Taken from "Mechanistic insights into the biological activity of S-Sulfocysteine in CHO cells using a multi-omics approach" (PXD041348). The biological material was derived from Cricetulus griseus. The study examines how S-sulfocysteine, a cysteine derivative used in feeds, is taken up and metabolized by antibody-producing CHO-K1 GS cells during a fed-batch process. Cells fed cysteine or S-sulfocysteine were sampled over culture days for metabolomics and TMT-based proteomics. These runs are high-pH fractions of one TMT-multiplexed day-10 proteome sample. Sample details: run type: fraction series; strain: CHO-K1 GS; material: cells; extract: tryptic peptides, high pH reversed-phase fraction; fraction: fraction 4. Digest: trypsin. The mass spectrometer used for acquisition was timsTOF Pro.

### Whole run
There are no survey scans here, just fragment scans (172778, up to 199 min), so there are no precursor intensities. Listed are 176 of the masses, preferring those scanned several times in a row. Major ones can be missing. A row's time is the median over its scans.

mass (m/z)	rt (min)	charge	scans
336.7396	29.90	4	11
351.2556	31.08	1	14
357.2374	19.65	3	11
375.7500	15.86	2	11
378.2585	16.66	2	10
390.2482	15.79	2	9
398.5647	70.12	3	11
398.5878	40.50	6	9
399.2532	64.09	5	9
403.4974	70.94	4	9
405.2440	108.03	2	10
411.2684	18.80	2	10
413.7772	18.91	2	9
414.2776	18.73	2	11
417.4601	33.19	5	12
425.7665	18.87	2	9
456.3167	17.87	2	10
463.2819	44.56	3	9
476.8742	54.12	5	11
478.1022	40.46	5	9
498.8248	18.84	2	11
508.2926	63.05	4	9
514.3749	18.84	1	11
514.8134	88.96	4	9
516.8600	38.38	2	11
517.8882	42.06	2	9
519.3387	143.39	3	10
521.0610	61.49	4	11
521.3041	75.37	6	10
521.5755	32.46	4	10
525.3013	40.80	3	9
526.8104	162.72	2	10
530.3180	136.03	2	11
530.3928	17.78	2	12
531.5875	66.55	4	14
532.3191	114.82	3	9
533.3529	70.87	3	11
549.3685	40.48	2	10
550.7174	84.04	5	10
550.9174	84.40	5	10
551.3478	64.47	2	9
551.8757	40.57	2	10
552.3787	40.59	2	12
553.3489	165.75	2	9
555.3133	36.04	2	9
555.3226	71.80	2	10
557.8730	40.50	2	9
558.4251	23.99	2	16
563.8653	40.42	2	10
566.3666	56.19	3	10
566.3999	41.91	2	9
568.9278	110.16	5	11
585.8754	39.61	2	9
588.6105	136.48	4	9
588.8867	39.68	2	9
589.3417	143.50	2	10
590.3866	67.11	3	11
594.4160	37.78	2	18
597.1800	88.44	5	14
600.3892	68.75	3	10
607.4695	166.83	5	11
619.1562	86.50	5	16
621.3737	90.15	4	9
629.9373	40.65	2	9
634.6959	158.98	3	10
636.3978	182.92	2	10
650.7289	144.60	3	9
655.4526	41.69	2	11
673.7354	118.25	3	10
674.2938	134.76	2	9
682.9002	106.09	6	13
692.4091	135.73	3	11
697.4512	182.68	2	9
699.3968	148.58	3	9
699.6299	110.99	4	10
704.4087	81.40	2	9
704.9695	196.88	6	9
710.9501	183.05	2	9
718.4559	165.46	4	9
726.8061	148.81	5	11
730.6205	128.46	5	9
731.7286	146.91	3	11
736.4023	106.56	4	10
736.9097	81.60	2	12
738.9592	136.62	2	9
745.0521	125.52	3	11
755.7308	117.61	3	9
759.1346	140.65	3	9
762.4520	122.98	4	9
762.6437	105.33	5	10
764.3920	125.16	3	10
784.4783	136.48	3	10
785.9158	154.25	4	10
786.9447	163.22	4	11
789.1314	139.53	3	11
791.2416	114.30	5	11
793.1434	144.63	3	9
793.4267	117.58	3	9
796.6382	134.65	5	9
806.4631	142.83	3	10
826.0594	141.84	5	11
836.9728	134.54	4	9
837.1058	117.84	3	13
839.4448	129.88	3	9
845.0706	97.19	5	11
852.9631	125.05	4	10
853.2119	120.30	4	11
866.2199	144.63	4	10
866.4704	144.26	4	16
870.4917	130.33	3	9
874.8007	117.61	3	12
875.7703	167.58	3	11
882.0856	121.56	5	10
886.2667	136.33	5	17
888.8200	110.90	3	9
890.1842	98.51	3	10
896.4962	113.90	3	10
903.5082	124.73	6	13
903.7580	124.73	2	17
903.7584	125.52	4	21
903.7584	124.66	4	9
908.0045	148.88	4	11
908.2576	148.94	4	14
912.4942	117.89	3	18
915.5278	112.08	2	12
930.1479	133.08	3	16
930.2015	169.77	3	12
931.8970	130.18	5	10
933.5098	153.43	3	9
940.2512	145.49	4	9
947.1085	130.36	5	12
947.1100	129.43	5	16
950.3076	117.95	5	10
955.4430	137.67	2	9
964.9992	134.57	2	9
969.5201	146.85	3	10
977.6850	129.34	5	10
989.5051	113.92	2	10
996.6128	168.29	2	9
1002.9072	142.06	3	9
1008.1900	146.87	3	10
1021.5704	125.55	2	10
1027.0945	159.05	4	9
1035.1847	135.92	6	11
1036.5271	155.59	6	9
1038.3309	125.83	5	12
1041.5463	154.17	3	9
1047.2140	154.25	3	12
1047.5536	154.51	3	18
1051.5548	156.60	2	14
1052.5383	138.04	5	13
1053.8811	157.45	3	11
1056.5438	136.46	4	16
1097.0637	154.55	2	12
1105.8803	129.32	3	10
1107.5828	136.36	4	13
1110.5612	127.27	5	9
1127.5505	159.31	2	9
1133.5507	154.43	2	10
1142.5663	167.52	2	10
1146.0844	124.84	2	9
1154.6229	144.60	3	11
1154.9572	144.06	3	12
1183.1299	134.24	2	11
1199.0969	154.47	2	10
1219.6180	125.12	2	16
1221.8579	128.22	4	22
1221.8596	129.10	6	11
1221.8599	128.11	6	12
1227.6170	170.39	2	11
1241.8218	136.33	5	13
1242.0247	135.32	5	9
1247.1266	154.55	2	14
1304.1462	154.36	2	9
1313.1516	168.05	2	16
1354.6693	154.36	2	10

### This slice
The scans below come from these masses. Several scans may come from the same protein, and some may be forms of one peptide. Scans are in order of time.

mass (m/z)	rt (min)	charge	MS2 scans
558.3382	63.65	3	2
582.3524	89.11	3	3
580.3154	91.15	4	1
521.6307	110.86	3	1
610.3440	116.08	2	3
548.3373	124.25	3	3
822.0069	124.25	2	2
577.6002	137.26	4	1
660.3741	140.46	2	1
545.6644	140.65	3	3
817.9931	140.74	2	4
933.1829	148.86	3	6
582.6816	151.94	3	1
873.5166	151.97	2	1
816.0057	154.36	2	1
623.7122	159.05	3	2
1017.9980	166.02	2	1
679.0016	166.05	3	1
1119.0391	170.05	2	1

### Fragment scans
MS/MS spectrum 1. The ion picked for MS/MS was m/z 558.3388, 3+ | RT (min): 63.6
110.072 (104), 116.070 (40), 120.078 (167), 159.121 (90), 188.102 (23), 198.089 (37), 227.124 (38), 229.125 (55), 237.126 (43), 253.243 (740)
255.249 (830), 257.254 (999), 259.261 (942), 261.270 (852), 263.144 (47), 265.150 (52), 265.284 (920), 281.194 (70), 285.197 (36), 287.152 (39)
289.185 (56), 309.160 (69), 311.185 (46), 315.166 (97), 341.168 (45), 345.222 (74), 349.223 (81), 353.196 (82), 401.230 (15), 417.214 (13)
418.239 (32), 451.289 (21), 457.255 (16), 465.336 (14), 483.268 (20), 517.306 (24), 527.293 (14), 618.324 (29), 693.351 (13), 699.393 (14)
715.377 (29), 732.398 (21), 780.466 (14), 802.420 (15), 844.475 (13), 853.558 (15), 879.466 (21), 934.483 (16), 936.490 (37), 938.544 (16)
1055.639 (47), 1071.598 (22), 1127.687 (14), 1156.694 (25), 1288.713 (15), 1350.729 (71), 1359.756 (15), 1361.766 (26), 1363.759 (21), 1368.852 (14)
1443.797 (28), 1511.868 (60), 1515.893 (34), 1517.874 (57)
Candidate: [TMTpro]-K[TMTpro]GFNTVATAR - 90%
Source protein: Epoxide hydrolase (LOC100758590, A0A8C2QP60)
Matched peaks: imm. F 120.08; y2-NH3 229.13; y4 418.24; y5 517.31; y7-NH3 715.38; y7 732.40; y8 879.47; y9 936.49; b4 1055.64; b5 1156.69

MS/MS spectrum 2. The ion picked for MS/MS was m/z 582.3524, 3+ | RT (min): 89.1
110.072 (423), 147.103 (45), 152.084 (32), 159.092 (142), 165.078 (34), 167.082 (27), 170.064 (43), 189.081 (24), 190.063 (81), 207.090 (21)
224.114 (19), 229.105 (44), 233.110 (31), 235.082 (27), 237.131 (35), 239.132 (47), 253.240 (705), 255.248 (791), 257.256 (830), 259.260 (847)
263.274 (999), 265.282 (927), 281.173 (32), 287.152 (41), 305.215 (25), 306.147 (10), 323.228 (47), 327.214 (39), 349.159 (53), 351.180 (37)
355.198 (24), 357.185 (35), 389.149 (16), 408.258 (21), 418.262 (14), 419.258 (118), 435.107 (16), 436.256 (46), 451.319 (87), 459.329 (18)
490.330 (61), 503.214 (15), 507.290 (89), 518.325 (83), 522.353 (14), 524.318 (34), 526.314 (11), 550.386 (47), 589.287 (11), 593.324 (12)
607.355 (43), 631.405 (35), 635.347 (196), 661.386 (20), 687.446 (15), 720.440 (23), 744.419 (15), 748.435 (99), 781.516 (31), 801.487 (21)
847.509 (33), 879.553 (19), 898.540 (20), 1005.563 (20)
Candidate: [TMTpro]-MAQLVPNHVK[TMTpro] - 90%
Source protein: Epoxide hydrolase (LOC100758590, A0A8C2QP60)
Matched peaks: imm. H 110.07; whole tag 305.22; a1 408.26; b1 436.26; y1 451.32; b2 507.29; y2 550.39; a3 607.36; b3 635.35; y3 687.45; a4 720.44; b4 748.44; y4 801.49; b5 847.51; y5 898.54

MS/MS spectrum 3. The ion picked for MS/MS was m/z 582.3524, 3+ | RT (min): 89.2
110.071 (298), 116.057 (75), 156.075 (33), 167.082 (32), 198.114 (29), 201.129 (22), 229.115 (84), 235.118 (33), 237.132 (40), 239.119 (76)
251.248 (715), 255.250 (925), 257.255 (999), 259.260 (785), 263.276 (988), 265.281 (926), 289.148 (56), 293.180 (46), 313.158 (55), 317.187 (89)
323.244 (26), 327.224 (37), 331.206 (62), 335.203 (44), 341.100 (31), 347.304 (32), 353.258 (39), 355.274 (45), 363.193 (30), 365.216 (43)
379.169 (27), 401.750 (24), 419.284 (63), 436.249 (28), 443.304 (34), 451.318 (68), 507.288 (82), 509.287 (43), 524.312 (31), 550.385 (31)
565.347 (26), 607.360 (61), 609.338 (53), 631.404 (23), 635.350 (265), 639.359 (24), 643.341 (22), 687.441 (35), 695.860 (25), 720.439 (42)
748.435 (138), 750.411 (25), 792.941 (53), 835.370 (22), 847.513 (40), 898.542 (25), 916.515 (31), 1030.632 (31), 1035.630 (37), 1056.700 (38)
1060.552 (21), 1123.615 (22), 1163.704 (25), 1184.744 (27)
The same precursor as scan 2 and at about the same time. The peaks in common include that scan's b2, b3, b4, b5, y1, y2, y3 and y5.
Candidate: [TMTpro]-MAQLVPNHVK[TMTpro] - 90%
Source protein: Epoxide hydrolase (LOC100758590, A0A8C2QP60)
Matched peaks: imm. H 110.07; b1 436.25; y1 451.32; b2 507.29; y2 550.39; a3 607.36; b3 635.35; b9-NH3++ 639.36; y3 687.44; a4 720.44; b4 748.44; b5 847.51; y5 898.54

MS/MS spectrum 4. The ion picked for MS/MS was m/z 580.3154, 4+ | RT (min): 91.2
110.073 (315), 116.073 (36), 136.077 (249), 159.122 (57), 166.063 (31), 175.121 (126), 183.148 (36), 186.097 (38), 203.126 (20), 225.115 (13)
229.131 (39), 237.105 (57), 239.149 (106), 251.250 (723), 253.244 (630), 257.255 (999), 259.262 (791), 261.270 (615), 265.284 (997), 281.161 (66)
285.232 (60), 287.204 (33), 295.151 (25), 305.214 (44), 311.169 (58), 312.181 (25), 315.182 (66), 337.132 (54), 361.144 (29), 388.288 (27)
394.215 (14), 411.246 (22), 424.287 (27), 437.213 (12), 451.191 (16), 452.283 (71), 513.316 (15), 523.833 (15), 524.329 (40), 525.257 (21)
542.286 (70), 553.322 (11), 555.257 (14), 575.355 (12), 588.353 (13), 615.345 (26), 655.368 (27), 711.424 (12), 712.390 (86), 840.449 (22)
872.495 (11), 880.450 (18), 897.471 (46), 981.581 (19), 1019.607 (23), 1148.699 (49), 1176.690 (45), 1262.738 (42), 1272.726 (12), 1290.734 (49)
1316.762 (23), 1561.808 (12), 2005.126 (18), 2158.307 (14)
Candidate: [TMTpro]-FYK[TMTpro]ENMGQGIMVHR - 99%
Source protein: Epoxide hydrolase (LOC100758590, A0A8C2QP60)
Matched peaks: imm. H 110.07; imm. Y 136.08; y1 175.12; y2-NH3 295.15; whole tag 305.21; y2 312.18; y3-NH3 394.22; y3 411.25; a1 424.29; b1 452.28; b3++ 524.33; y4-NH3 525.26; y4 542.29; b2 615.35; y5 655.37; y6 712.39; y7 840.45; y8-NH3 880.45; y8 897.47; a4 1148.70; b4 1176.69; a5 1262.74; b5-H2O 1272.73; b5 1290.73

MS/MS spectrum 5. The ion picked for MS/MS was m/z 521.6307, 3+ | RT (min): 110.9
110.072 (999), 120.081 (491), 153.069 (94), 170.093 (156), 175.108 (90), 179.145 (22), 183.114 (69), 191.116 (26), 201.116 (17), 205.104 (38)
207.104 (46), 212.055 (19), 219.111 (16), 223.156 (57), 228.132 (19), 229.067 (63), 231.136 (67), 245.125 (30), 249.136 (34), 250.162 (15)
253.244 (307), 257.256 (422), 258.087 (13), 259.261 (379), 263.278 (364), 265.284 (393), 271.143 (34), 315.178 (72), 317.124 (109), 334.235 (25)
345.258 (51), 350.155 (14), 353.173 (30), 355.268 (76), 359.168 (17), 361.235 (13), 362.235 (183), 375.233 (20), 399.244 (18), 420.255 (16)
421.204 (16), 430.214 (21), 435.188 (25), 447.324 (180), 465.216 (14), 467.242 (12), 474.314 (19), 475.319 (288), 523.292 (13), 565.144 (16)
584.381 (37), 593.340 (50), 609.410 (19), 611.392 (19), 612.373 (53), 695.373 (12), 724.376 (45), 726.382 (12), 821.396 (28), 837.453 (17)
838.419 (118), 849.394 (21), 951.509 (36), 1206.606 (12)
Candidate: [TMTpro]-GLHLNMAFISR - 99%
Source protein: Epoxide hydrolase (LOC100758590, A0A8C2QP60)
Matched peaks: imm. H 110.07; imm. F 120.08; internal AF-CO 191.12; internal AF 219.11; internal LN 228.13; y2-NH3 245.13; internal NMA 317.12; a1 334.24; internal MAF 350.16; b1 362.24; y3 375.23; b5++ 420.26; a2 447.32; b2 475.32; a3 584.38; y5 593.34; b3 612.37; y6 724.38; y7-NH3 821.40; y7 838.42; y8 951.51

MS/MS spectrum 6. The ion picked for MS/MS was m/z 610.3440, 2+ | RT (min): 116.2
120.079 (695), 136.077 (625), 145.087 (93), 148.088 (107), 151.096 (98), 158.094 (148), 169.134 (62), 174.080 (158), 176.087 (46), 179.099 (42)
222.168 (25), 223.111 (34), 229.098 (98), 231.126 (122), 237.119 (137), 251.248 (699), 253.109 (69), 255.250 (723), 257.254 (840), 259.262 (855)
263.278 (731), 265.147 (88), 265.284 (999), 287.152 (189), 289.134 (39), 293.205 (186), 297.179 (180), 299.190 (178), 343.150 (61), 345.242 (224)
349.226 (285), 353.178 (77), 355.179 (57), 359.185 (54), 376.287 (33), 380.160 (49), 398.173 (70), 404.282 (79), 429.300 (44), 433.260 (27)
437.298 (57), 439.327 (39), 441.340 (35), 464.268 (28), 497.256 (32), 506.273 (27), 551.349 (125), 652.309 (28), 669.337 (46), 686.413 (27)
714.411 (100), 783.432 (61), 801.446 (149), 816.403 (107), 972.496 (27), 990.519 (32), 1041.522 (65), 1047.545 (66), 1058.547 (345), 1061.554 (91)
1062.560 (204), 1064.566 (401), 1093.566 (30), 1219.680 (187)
Candidate: [TMTpro]-VFYSIMR - 95%
Source protein: Epoxide hydrolase (LOC100758590, A0A8C2QP60)
Matched peaks: imm. F 120.08; imm. Y 136.08; y1-NH3 158.09; y2-NH3 289.13; a1 376.29; b1 404.28; y4 506.27; b2 551.35; y5-NH3 652.31; y5 669.34; a3 686.41; b3 714.41; b4-H2O 783.43; b4 801.45; y6 816.40; prec 1219.68

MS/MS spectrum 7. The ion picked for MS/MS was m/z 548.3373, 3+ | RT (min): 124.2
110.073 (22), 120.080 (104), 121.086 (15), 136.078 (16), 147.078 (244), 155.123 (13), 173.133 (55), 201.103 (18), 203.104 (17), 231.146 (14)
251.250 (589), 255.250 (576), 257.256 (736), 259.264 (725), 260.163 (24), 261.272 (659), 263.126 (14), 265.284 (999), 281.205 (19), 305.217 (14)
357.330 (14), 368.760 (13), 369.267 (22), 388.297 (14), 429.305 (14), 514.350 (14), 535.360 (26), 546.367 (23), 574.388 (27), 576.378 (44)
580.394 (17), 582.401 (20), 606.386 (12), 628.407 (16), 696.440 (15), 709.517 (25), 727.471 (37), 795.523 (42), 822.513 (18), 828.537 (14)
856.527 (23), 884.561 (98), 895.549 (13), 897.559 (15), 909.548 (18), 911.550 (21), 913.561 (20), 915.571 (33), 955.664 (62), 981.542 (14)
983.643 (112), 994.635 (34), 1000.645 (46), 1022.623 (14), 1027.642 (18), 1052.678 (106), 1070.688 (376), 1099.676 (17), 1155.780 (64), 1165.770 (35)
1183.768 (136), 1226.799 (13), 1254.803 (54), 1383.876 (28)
Candidate: [TMTpro]-K[TMTpro]FVSLAELQ - 99%
Source protein: Epoxide hydrolase (LOC100758590, A0A8C2QP60)
Matched peaks: imm. F 120.08; y1 147.08; y2 260.16; whole tag 305.22; b1++ 369.27; a1 709.52; a3 955.66; b3 983.64; b4-H2O 1052.68; b4 1070.69; a5 1155.78; b5-H2O 1165.77; b5 1183.77; b6 1254.80; b7 1383.88

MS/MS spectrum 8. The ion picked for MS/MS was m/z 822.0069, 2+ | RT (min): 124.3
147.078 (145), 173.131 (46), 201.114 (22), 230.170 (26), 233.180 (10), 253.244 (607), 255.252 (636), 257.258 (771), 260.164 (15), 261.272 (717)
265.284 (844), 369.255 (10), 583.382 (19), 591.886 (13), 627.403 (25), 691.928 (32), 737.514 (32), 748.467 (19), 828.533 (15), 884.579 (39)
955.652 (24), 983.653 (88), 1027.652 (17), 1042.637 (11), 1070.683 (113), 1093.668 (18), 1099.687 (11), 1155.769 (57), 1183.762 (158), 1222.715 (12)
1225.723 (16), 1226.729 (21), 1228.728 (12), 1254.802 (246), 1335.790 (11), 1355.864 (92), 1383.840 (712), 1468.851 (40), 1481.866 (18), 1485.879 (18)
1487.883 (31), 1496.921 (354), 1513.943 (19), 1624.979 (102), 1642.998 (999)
The same neutral mass as scan 7, in a different charge state and at about the same time. Recurring here: that scan's b3, b4, b5, b6, y1 and y2.
Candidate: [TMTpro]-K[TMTpro]FVSLAELQ - 99%
Source protein: Epoxide hydrolase (LOC100758590, A0A8C2QP60)
Matched peaks: y1 147.08; y2 260.16; b5-H2O++ 583.38; b1 737.51; b2 884.58; a3 955.65; b3 983.65; b4 1070.68; a5 1155.77; b5 1183.76; b6 1254.80; b7 1383.84; b8 1496.92; prec 1643.00

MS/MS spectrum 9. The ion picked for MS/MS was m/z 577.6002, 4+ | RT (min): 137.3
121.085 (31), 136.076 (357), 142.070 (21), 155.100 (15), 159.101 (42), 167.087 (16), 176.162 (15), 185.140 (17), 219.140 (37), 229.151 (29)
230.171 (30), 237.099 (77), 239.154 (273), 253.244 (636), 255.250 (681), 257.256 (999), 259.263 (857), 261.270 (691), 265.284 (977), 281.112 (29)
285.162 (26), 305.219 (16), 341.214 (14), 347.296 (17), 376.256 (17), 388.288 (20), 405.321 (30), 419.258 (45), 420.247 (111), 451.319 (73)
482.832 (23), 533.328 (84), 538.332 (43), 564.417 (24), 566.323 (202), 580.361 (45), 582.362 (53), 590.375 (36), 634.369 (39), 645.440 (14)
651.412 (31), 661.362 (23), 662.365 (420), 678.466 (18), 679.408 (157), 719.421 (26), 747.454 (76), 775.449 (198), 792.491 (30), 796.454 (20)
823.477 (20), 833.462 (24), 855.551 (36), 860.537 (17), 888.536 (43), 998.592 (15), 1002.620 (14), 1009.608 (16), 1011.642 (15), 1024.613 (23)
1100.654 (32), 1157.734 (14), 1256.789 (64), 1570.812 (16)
Candidate: [TMTpro]-DIELLYPFK[TMTpro]EK[TMTpro] - 99%
Source protein: Epoxide hydrolase (LOC100758590, A0A8C2QP60)
Matched peaks: imm. Y 136.08; b1 420.25; y1 451.32; b2 533.33; y2 580.36; a3 634.37; b3 662.37; a4 747.45; b4 775.45; a5 860.54; b5 888.54; y5 1256.79

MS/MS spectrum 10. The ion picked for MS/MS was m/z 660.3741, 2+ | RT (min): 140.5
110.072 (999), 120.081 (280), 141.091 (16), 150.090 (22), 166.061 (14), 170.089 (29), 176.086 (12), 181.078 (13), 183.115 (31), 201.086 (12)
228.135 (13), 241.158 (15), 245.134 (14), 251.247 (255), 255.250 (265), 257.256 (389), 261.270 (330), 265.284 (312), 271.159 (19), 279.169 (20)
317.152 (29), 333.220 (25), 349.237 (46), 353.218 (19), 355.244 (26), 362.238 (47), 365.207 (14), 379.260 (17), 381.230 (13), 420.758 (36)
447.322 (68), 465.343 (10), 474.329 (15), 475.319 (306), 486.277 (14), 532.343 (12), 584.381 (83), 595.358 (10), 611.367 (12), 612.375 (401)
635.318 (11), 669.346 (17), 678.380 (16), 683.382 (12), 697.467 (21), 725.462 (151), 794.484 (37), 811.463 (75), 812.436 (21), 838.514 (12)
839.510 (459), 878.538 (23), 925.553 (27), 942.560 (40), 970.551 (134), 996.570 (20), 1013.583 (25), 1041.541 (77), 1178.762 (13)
Against scan 5, the neutral mass is about 243.14 Da lighter. The peaks in common include scan 5's b1, b2 and b3.
Candidate: [TMTpro]-GLHLNMAFI - 99%
Source protein: Epoxide hydrolase (LOC100758590, A0A8C2QP60)
Matched peaks: imm. H 110.07; imm. F 120.08; internal LN 228.14; y2 279.17; b1 362.24; a2 447.32; b2 475.32; a3 584.38; b3 612.38; a4 697.47; b4 725.46; b5 839.51; b6 970.55

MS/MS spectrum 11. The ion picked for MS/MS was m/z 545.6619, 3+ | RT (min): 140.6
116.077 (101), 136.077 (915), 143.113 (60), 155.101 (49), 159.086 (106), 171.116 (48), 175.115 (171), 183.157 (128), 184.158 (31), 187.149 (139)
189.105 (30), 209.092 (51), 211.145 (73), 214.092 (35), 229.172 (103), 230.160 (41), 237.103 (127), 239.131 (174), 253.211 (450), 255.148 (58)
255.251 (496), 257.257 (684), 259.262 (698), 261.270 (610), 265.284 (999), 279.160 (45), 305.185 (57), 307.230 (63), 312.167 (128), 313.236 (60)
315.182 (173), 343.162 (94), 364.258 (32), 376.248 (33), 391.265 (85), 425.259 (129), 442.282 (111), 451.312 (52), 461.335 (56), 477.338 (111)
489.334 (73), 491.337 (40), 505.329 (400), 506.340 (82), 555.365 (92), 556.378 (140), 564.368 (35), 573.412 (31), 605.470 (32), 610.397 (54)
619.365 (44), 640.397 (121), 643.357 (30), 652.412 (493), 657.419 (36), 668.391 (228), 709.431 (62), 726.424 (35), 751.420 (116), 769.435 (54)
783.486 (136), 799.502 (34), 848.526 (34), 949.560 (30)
Candidate: [TMTpro]-SLYTLTPLLGPR - 99%
Source protein: Epoxide hydrolase (LOC100758590, A0A8C2QP60)
Matched peaks: imm. Y 136.08; y2-NH3 255.15; y3-NH3 312.17; a1 364.26; y4-NH3 425.26; y4 442.28; a2 477.34; b2 505.33; y5 555.37; a3 640.40; y6 652.41; b3 668.39; b4-H2O 751.42; b4 769.44; y8-H2O 848.53

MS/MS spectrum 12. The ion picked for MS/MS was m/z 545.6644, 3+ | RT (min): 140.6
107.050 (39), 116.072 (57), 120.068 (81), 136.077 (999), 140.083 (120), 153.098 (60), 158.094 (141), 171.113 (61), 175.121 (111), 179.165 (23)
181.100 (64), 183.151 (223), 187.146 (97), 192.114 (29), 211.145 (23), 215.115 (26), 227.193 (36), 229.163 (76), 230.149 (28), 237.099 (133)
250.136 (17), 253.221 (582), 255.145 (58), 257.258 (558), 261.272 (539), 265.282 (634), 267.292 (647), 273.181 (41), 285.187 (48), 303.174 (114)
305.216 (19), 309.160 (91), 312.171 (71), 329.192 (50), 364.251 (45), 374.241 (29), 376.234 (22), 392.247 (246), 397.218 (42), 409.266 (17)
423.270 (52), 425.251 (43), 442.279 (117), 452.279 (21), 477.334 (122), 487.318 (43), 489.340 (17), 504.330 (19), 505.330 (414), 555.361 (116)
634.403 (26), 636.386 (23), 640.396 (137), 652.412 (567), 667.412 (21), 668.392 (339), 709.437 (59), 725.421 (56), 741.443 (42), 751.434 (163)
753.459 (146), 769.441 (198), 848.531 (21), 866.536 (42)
The same precursor as scan 11 and at about the same time. The peaks in common include that scan's b2, b3, b4, y4, y5 and y6.
Candidate: [TMTpro]-SLYTLTPLLGPR - 99%
Source protein: Epoxide hydrolase (LOC100758590, A0A8C2QP60)
Matched peaks: imm. Y 136.08; y1-NH3 158.09; internal LG 171.11; y1 175.12; internal PL-CO 183.15; internal PL 211.15; y2-NH3 255.15; whole tag 305.22; y3-NH3 312.17; y3 329.19; a1 364.25; b1 392.25; y4-NH3 425.25; y4 442.28; a2 477.33; b2-H2O 487.32; b2 505.33; y5 555.36; a3 640.40; y6 652.41; b3 668.39; a4 741.44; b4-H2O 751.43; y7 753.46; b4 769.44; y8-H2O 848.53; y8 866.54

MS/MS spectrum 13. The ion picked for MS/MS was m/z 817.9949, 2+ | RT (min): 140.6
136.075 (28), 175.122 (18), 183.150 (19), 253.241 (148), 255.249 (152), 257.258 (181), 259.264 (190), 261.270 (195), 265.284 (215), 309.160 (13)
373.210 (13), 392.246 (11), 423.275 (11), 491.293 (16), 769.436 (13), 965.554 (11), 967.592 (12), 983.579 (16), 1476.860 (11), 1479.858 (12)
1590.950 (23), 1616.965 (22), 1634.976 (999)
The same neutral mass as scan 12, at another charge and at about the same time. Recurring here: scan 12's b1, b4 and y1.
Candidate: [TMTpro]-SLYTLTPLLGPR - 90%
Source protein: Epoxide hydrolase (LOC100758590, A0A8C2QP60)
Matched peaks: imm. Y 136.08; y1 175.12; b1 392.25; b4 769.44; b6-H2O 965.55; y9 967.59; b6 983.58; prec 1634.98

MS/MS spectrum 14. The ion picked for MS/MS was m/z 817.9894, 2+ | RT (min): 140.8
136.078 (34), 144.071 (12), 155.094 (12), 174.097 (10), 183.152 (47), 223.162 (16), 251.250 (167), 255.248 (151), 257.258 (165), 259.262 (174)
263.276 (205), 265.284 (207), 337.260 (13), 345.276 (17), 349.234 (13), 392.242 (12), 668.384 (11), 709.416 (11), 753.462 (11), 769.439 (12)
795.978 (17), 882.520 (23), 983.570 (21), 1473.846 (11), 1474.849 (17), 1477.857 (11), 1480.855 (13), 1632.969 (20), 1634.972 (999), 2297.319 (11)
The same neutral mass as scan 12, in a different charge state and at about the same time. Shared peaks include scan 12's b1, b3, b4 and y7.
Candidate: [TMTpro]-SLYTLTPLLGPR - 90%
Source protein: Epoxide hydrolase (LOC100758590, A0A8C2QP60)
Matched peaks: imm. Y 136.08; b1 392.24; b3 668.38; y7 753.46; b4 769.44; b5 882.52; b6 983.57; prec 1634.97

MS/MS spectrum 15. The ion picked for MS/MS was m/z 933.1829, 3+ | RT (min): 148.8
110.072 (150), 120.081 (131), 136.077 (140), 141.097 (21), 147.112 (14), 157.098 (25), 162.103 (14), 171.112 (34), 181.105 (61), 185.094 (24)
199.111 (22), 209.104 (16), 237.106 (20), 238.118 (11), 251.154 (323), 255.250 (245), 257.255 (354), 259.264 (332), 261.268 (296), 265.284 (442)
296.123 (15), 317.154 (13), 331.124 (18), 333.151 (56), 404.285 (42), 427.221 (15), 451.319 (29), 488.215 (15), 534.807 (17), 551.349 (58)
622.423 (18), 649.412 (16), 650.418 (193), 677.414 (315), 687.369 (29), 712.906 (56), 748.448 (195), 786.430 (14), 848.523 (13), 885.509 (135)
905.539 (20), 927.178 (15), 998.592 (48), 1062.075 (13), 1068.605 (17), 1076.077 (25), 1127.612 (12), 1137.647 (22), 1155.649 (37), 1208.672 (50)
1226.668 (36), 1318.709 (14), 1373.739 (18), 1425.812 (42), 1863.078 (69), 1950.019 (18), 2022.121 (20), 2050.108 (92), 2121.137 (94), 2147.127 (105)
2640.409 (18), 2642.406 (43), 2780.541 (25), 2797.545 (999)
Candidate: [TMTpro]-VFVPTGYSAFPSEILHAPEK[TMTpro] - 99%
Source protein: Epoxide hydrolase (LOC100758590, A0A8C2QP60)
Matched peaks: imm. H 110.07; imm. F 120.08; imm. Y 136.08; b1 404.29; internal PSEI 427.22; y1 451.32; b2 551.35; a3 622.42; b3 650.42; y3 677.41; y10++ 712.91; y4 748.45; y11++ 786.43; b5 848.52; y5 885.51; b6 905.54; prec-H2O+++ 927.18; y6 998.59; b7 1068.61; b8 1155.65; b9-H2O 1208.67; b9 1226.67; b10 1373.74; y15 1950.02; b16 2050.11; b17 2121.14; prec 2797.55

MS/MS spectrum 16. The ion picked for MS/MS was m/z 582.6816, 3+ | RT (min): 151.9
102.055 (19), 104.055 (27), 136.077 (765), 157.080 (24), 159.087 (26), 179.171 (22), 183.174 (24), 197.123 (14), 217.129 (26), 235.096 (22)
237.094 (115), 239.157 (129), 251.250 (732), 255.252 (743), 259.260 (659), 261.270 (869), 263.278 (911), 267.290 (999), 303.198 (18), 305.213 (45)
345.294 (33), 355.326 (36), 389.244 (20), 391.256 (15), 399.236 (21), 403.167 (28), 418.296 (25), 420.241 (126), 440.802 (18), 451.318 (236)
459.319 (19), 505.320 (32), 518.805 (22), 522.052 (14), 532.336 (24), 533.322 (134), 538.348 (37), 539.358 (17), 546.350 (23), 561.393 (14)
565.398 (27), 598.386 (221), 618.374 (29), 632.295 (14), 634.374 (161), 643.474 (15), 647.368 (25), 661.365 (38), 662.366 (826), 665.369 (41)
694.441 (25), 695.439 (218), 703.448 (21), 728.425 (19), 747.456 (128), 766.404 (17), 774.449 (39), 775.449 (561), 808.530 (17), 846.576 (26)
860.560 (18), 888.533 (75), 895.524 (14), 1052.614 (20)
Relative to scan 9, this peptide measures about 561.35 Da lighter. The peaks in common include that scan's b1, b2, b3, b4, b5 and y1. Shifted by that mass: that scan's y5 to 695.44 (y3 here).
Candidate: [TMTpro]-DIELLYPFK[TMTpro] - 99%
Source protein: Epoxide hydrolase (LOC100758590, A0A8C2QP60)
Matched peaks: imm. E 102.06; imm. Y 136.08; whole tag 305.21; b1 420.24; y1 451.32; b2 533.32; y2 598.39; a3 634.37; b3 662.37; y3 695.44; a4 747.46; b4 775.45; b5 888.53

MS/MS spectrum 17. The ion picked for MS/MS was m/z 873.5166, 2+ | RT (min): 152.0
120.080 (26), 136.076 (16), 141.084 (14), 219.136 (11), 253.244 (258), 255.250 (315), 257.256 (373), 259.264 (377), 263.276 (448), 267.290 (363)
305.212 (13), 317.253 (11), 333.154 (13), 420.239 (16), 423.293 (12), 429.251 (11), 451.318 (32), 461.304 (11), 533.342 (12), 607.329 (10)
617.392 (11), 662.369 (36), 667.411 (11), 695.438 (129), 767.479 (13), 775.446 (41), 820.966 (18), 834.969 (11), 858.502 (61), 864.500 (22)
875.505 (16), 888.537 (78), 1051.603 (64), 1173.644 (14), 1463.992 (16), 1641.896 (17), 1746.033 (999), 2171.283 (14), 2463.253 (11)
The same neutral mass as scan 16, at another charge and at about the same time. Recurring here: scan 16's b1, b3, b4, b5, y1 and y3.
Candidate: [TMTpro]-DIELLYPFK[TMTpro] - 90%
Source protein: Epoxide hydrolase (LOC100758590, A0A8C2QP60)
Matched peaks: imm. F 120.08; imm. Y 136.08; whole tag 305.21; b1 420.24; y1 451.32; b3 662.37; y3 695.44; b4 775.45; y4 858.50; prec-H2O++ 864.50; b5 888.54; b6 1051.60; prec 1746.03

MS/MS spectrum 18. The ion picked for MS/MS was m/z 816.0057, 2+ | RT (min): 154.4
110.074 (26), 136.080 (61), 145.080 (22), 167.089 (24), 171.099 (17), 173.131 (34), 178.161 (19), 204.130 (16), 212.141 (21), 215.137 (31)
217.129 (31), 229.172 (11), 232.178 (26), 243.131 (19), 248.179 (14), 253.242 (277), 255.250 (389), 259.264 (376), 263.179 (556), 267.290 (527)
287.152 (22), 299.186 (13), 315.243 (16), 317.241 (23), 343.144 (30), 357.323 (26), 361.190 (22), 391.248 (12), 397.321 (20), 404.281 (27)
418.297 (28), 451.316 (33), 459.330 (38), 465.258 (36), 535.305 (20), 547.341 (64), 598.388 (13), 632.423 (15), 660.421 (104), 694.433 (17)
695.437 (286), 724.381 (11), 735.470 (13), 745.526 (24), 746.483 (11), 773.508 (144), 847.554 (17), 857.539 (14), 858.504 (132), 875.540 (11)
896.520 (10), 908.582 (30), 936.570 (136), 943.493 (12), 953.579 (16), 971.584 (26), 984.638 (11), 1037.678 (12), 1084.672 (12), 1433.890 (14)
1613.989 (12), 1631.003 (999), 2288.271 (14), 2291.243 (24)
Against scan 17, the neutral mass is about 115.02 Da lighter. Recurring here: that scan's y1, y3 and y4. Shifted by that mass: that scan's b3 to 547.34 (b2 here), b4 to 660.42 (b3 here), b5 to 773.51 (b4 here), b6 to 936.57 (b5 here).
Candidate: [TMTpro]-IELLYPFK[TMTpro] - 99%
Source protein: Epoxide hydrolase (LOC100758590, A0A8C2QP60)
Matched peaks: b1 418.30; y1 451.32; b2 547.34; y2 598.39; a3 632.42; b3 660.42; y3 695.44; b4 773.51; y4 858.50; b5 936.57; y5 971.58; y6 1084.67; prec 1631.00

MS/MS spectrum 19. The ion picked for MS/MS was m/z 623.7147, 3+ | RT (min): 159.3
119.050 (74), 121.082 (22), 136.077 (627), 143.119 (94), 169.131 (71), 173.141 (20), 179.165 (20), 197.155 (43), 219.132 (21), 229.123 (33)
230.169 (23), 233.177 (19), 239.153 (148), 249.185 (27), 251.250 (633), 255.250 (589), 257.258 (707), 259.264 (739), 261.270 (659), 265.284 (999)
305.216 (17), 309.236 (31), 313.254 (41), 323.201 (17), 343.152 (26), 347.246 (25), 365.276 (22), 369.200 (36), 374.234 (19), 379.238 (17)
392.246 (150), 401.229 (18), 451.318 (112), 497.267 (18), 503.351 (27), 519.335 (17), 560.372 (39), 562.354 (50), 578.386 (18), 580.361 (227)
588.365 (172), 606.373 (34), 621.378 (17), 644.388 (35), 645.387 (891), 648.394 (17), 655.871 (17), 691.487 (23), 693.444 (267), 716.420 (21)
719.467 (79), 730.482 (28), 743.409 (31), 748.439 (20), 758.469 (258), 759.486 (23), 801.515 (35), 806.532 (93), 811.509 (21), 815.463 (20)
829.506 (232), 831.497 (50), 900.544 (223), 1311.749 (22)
Candidate: [TMTpro]-SPVGLAAYILEK[TMTpro] - 99%
Source protein: Epoxide hydrolase (LOC100758590, A0A8C2QP60)
Matched peaks: imm. Y 136.08; whole tag 305.22; b1 392.25; y1 451.32; a3 560.37; y2-H2O 562.35; y2 580.36; b3 588.37; b4 645.39; y3 693.44; b5 758.47; a6 801.52; y4 806.53; b6 829.51; b7 900.54

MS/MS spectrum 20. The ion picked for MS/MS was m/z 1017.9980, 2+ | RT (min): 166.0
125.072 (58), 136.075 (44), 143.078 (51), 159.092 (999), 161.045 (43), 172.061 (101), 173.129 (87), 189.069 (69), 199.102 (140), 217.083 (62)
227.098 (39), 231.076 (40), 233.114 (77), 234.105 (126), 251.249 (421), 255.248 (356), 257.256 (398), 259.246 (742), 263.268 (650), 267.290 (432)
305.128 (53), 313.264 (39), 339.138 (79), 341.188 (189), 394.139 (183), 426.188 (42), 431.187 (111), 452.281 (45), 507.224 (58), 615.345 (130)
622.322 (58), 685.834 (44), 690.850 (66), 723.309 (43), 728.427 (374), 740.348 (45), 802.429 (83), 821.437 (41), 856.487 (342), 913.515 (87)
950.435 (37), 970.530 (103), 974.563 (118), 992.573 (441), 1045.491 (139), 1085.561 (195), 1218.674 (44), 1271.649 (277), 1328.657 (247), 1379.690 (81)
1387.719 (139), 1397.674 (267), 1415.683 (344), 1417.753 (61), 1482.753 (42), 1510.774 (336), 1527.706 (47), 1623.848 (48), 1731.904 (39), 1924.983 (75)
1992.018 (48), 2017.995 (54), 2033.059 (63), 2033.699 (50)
Candidate: [TMTpro]-FYIQGGDWGSLIC[Carbamidomethyl]TN - 99%
Source protein: Epoxide hydrolase (LOC100758590, A0A8C2QP60)
Matched peaks: imm. Y 136.08; imm. W 159.09; y2-NH3 217.08; y2 234.11; y3 394.14; b1 452.28; y4 507.22; b2 615.35; b3 728.43; b4 856.49; b5 913.52; y8 950.44; b6 970.53; b7 1085.56; b8 1271.65; b9 1328.66; b10-H2O 1397.67; b10 1415.68; b11-H2O 1510.77; b12-H2O 1623.85

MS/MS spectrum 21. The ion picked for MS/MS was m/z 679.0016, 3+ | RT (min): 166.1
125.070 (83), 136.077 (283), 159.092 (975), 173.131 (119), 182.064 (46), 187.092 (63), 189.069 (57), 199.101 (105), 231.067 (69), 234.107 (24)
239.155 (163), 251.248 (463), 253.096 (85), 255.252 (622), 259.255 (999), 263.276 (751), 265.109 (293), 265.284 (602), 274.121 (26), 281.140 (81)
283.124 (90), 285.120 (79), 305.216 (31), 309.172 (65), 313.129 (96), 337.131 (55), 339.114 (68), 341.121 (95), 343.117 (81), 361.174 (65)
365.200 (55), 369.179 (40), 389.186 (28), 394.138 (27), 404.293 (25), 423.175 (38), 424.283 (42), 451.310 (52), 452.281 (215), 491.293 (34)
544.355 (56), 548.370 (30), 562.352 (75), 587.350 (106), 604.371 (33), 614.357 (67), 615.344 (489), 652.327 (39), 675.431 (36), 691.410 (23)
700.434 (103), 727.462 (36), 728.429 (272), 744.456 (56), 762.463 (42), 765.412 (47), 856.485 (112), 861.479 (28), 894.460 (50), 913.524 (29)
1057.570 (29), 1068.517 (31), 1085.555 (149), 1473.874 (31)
Same neutral mass as scan 20, in a different charge state and at about the same time. Recurring here: scan 20's b1, b2, b3, b4, b7, y2 and y3.
Candidate: [TMTpro]-FYIQGGDWGSLIC[Carbamidomethyl]TN - 99%
Source protein: Epoxide hydrolase (LOC100758590, A0A8C2QP60)
Matched peaks: imm. Y 136.08; imm. W 159.09; y2 234.11; whole tag 305.22; y3 394.14; a1 424.28; b1 452.28; a2 587.35; b2 615.34; a3 700.43; b3 728.43; b4 856.49; b7 1085.56

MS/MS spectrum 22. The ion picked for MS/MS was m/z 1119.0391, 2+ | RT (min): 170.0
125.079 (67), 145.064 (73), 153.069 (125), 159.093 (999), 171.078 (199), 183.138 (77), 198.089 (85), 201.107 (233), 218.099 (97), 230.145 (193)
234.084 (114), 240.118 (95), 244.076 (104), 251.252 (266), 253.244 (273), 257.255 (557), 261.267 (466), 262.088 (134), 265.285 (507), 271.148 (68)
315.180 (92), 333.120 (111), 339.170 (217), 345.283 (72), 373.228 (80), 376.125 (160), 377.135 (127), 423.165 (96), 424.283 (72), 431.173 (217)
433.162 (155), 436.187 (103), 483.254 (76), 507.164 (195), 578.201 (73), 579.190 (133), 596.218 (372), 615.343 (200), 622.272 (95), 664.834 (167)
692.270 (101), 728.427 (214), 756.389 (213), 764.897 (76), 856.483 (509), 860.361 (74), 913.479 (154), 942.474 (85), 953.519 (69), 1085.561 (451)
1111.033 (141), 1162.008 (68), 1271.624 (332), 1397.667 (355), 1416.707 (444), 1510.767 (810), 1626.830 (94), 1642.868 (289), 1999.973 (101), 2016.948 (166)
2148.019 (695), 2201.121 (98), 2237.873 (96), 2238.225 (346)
Against scan 21, the neutral mass is about 202.08 Da heavier. Shared peaks include that scan's b2, b3, b4 and b7. Moved by the same mass: scan 21's y2 to 436.19 (y4 here), y3 to 596.22 (y5 here).
Candidate: [TMTpro]-FYIQGGDWGSLIC[Carbamidomethyl]TNMA - 99%
Source protein: Epoxide hydrolase (LOC100758590, A0A8C2QP60)
Matched peaks: imm. W 159.09; internal C[Carbamidomethyl]TN 376.13; a1 424.28; y4 436.19; internal C[Carbamidomethyl]TNM 507.16; y5-H2O 578.20; y5-NH3 579.19; y5 596.22; b2 615.34; y6-NH3 692.27; b3 728.43; b4 856.48; b6-NH3 953.52; b7 1085.56; b8 1271.62; b10-H2O 1397.67; b11-H2O 1510.77; b15-NH3 1999.97; b15 2016.95; b16 2148.02

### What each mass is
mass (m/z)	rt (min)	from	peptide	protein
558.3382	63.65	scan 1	[TMTpro]-K[TMTpro]GFNTVATAR	Epoxide hydrolase (A0A8C2QP60)
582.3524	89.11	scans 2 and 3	[TMTpro]-MAQLVPNHVK[TMTpro]	Epoxide hydrolase (A0A8C2QP60)
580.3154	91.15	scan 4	[TMTpro]-FYK[TMTpro]ENMGQGIMVHR	Epoxide hydrolase (A0A8C2QP60)
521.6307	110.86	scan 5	[TMTpro]-GLHLNMAFISR	Epoxide hydrolase (A0A8C2QP60)
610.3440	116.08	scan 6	[TMTpro]-VFYSIMR	Epoxide hydrolase (A0A8C2QP60)
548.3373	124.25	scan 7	[TMTpro]-K[TMTpro]FVSLAELQ	Epoxide hydrolase (A0A8C2QP60)
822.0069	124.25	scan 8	[TMTpro]-K[TMTpro]FVSLAELQ	Epoxide hydrolase (A0A8C2QP60)
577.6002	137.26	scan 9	[TMTpro]-DIELLYPFK[TMTpro]EK[TMTpro]	Epoxide hydrolase (A0A8C2QP60)
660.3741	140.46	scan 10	[TMTpro]-GLHLNMAFI	Epoxide hydrolase (A0A8C2QP60)
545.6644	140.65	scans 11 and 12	[TMTpro]-SLYTLTPLLGPR	Epoxide hydrolase (A0A8C2QP60)
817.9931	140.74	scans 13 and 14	[TMTpro]-SLYTLTPLLGPR	Epoxide hydrolase (A0A8C2QP60)
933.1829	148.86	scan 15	[TMTpro]-VFVPTGYSAFPSEILHAPEK[TMTpro]	Epoxide hydrolase (A0A8C2QP60)
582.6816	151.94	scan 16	[TMTpro]-DIELLYPFK[TMTpro]	Epoxide hydrolase (A0A8C2QP60)
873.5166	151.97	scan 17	[TMTpro]-DIELLYPFK[TMTpro]	Epoxide hydrolase (A0A8C2QP60)
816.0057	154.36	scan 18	[TMTpro]-IELLYPFK[TMTpro]	Epoxide hydrolase (A0A8C2QP60)
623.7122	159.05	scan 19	[TMTpro]-SPVGLAAYILEK[TMTpro]	Epoxide hydrolase (A0A8C2QP60)
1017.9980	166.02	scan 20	[TMTpro]-FYIQGGDWGSLIC[Carbamidomethyl]TN	Epoxide hydrolase (A0A8C2QP60)
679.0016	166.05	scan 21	[TMTpro]-FYIQGGDWGSLIC[Carbamidomethyl]TN	Epoxide hydrolase (A0A8C2QP60)
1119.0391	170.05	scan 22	[TMTpro]-FYIQGGDWGSLIC[Carbamidomethyl]TNMA	Epoxide hydrolase (A0A8C2QP60)

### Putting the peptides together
- Scans 1, 2, 3, 4, 5, 6, 7, 8, 9, 10, 11, 12, 13, 14, 15, 16, 17, 18, 19, 20, 21 and 22: 15 peptides of Epoxide hydrolase (LOC100758590, A0A8C2QP60). These scans cover residues 197-206, 220-267, 278-295, 317-328, 373-386, 392-411 and 447-455 of its 455 residues.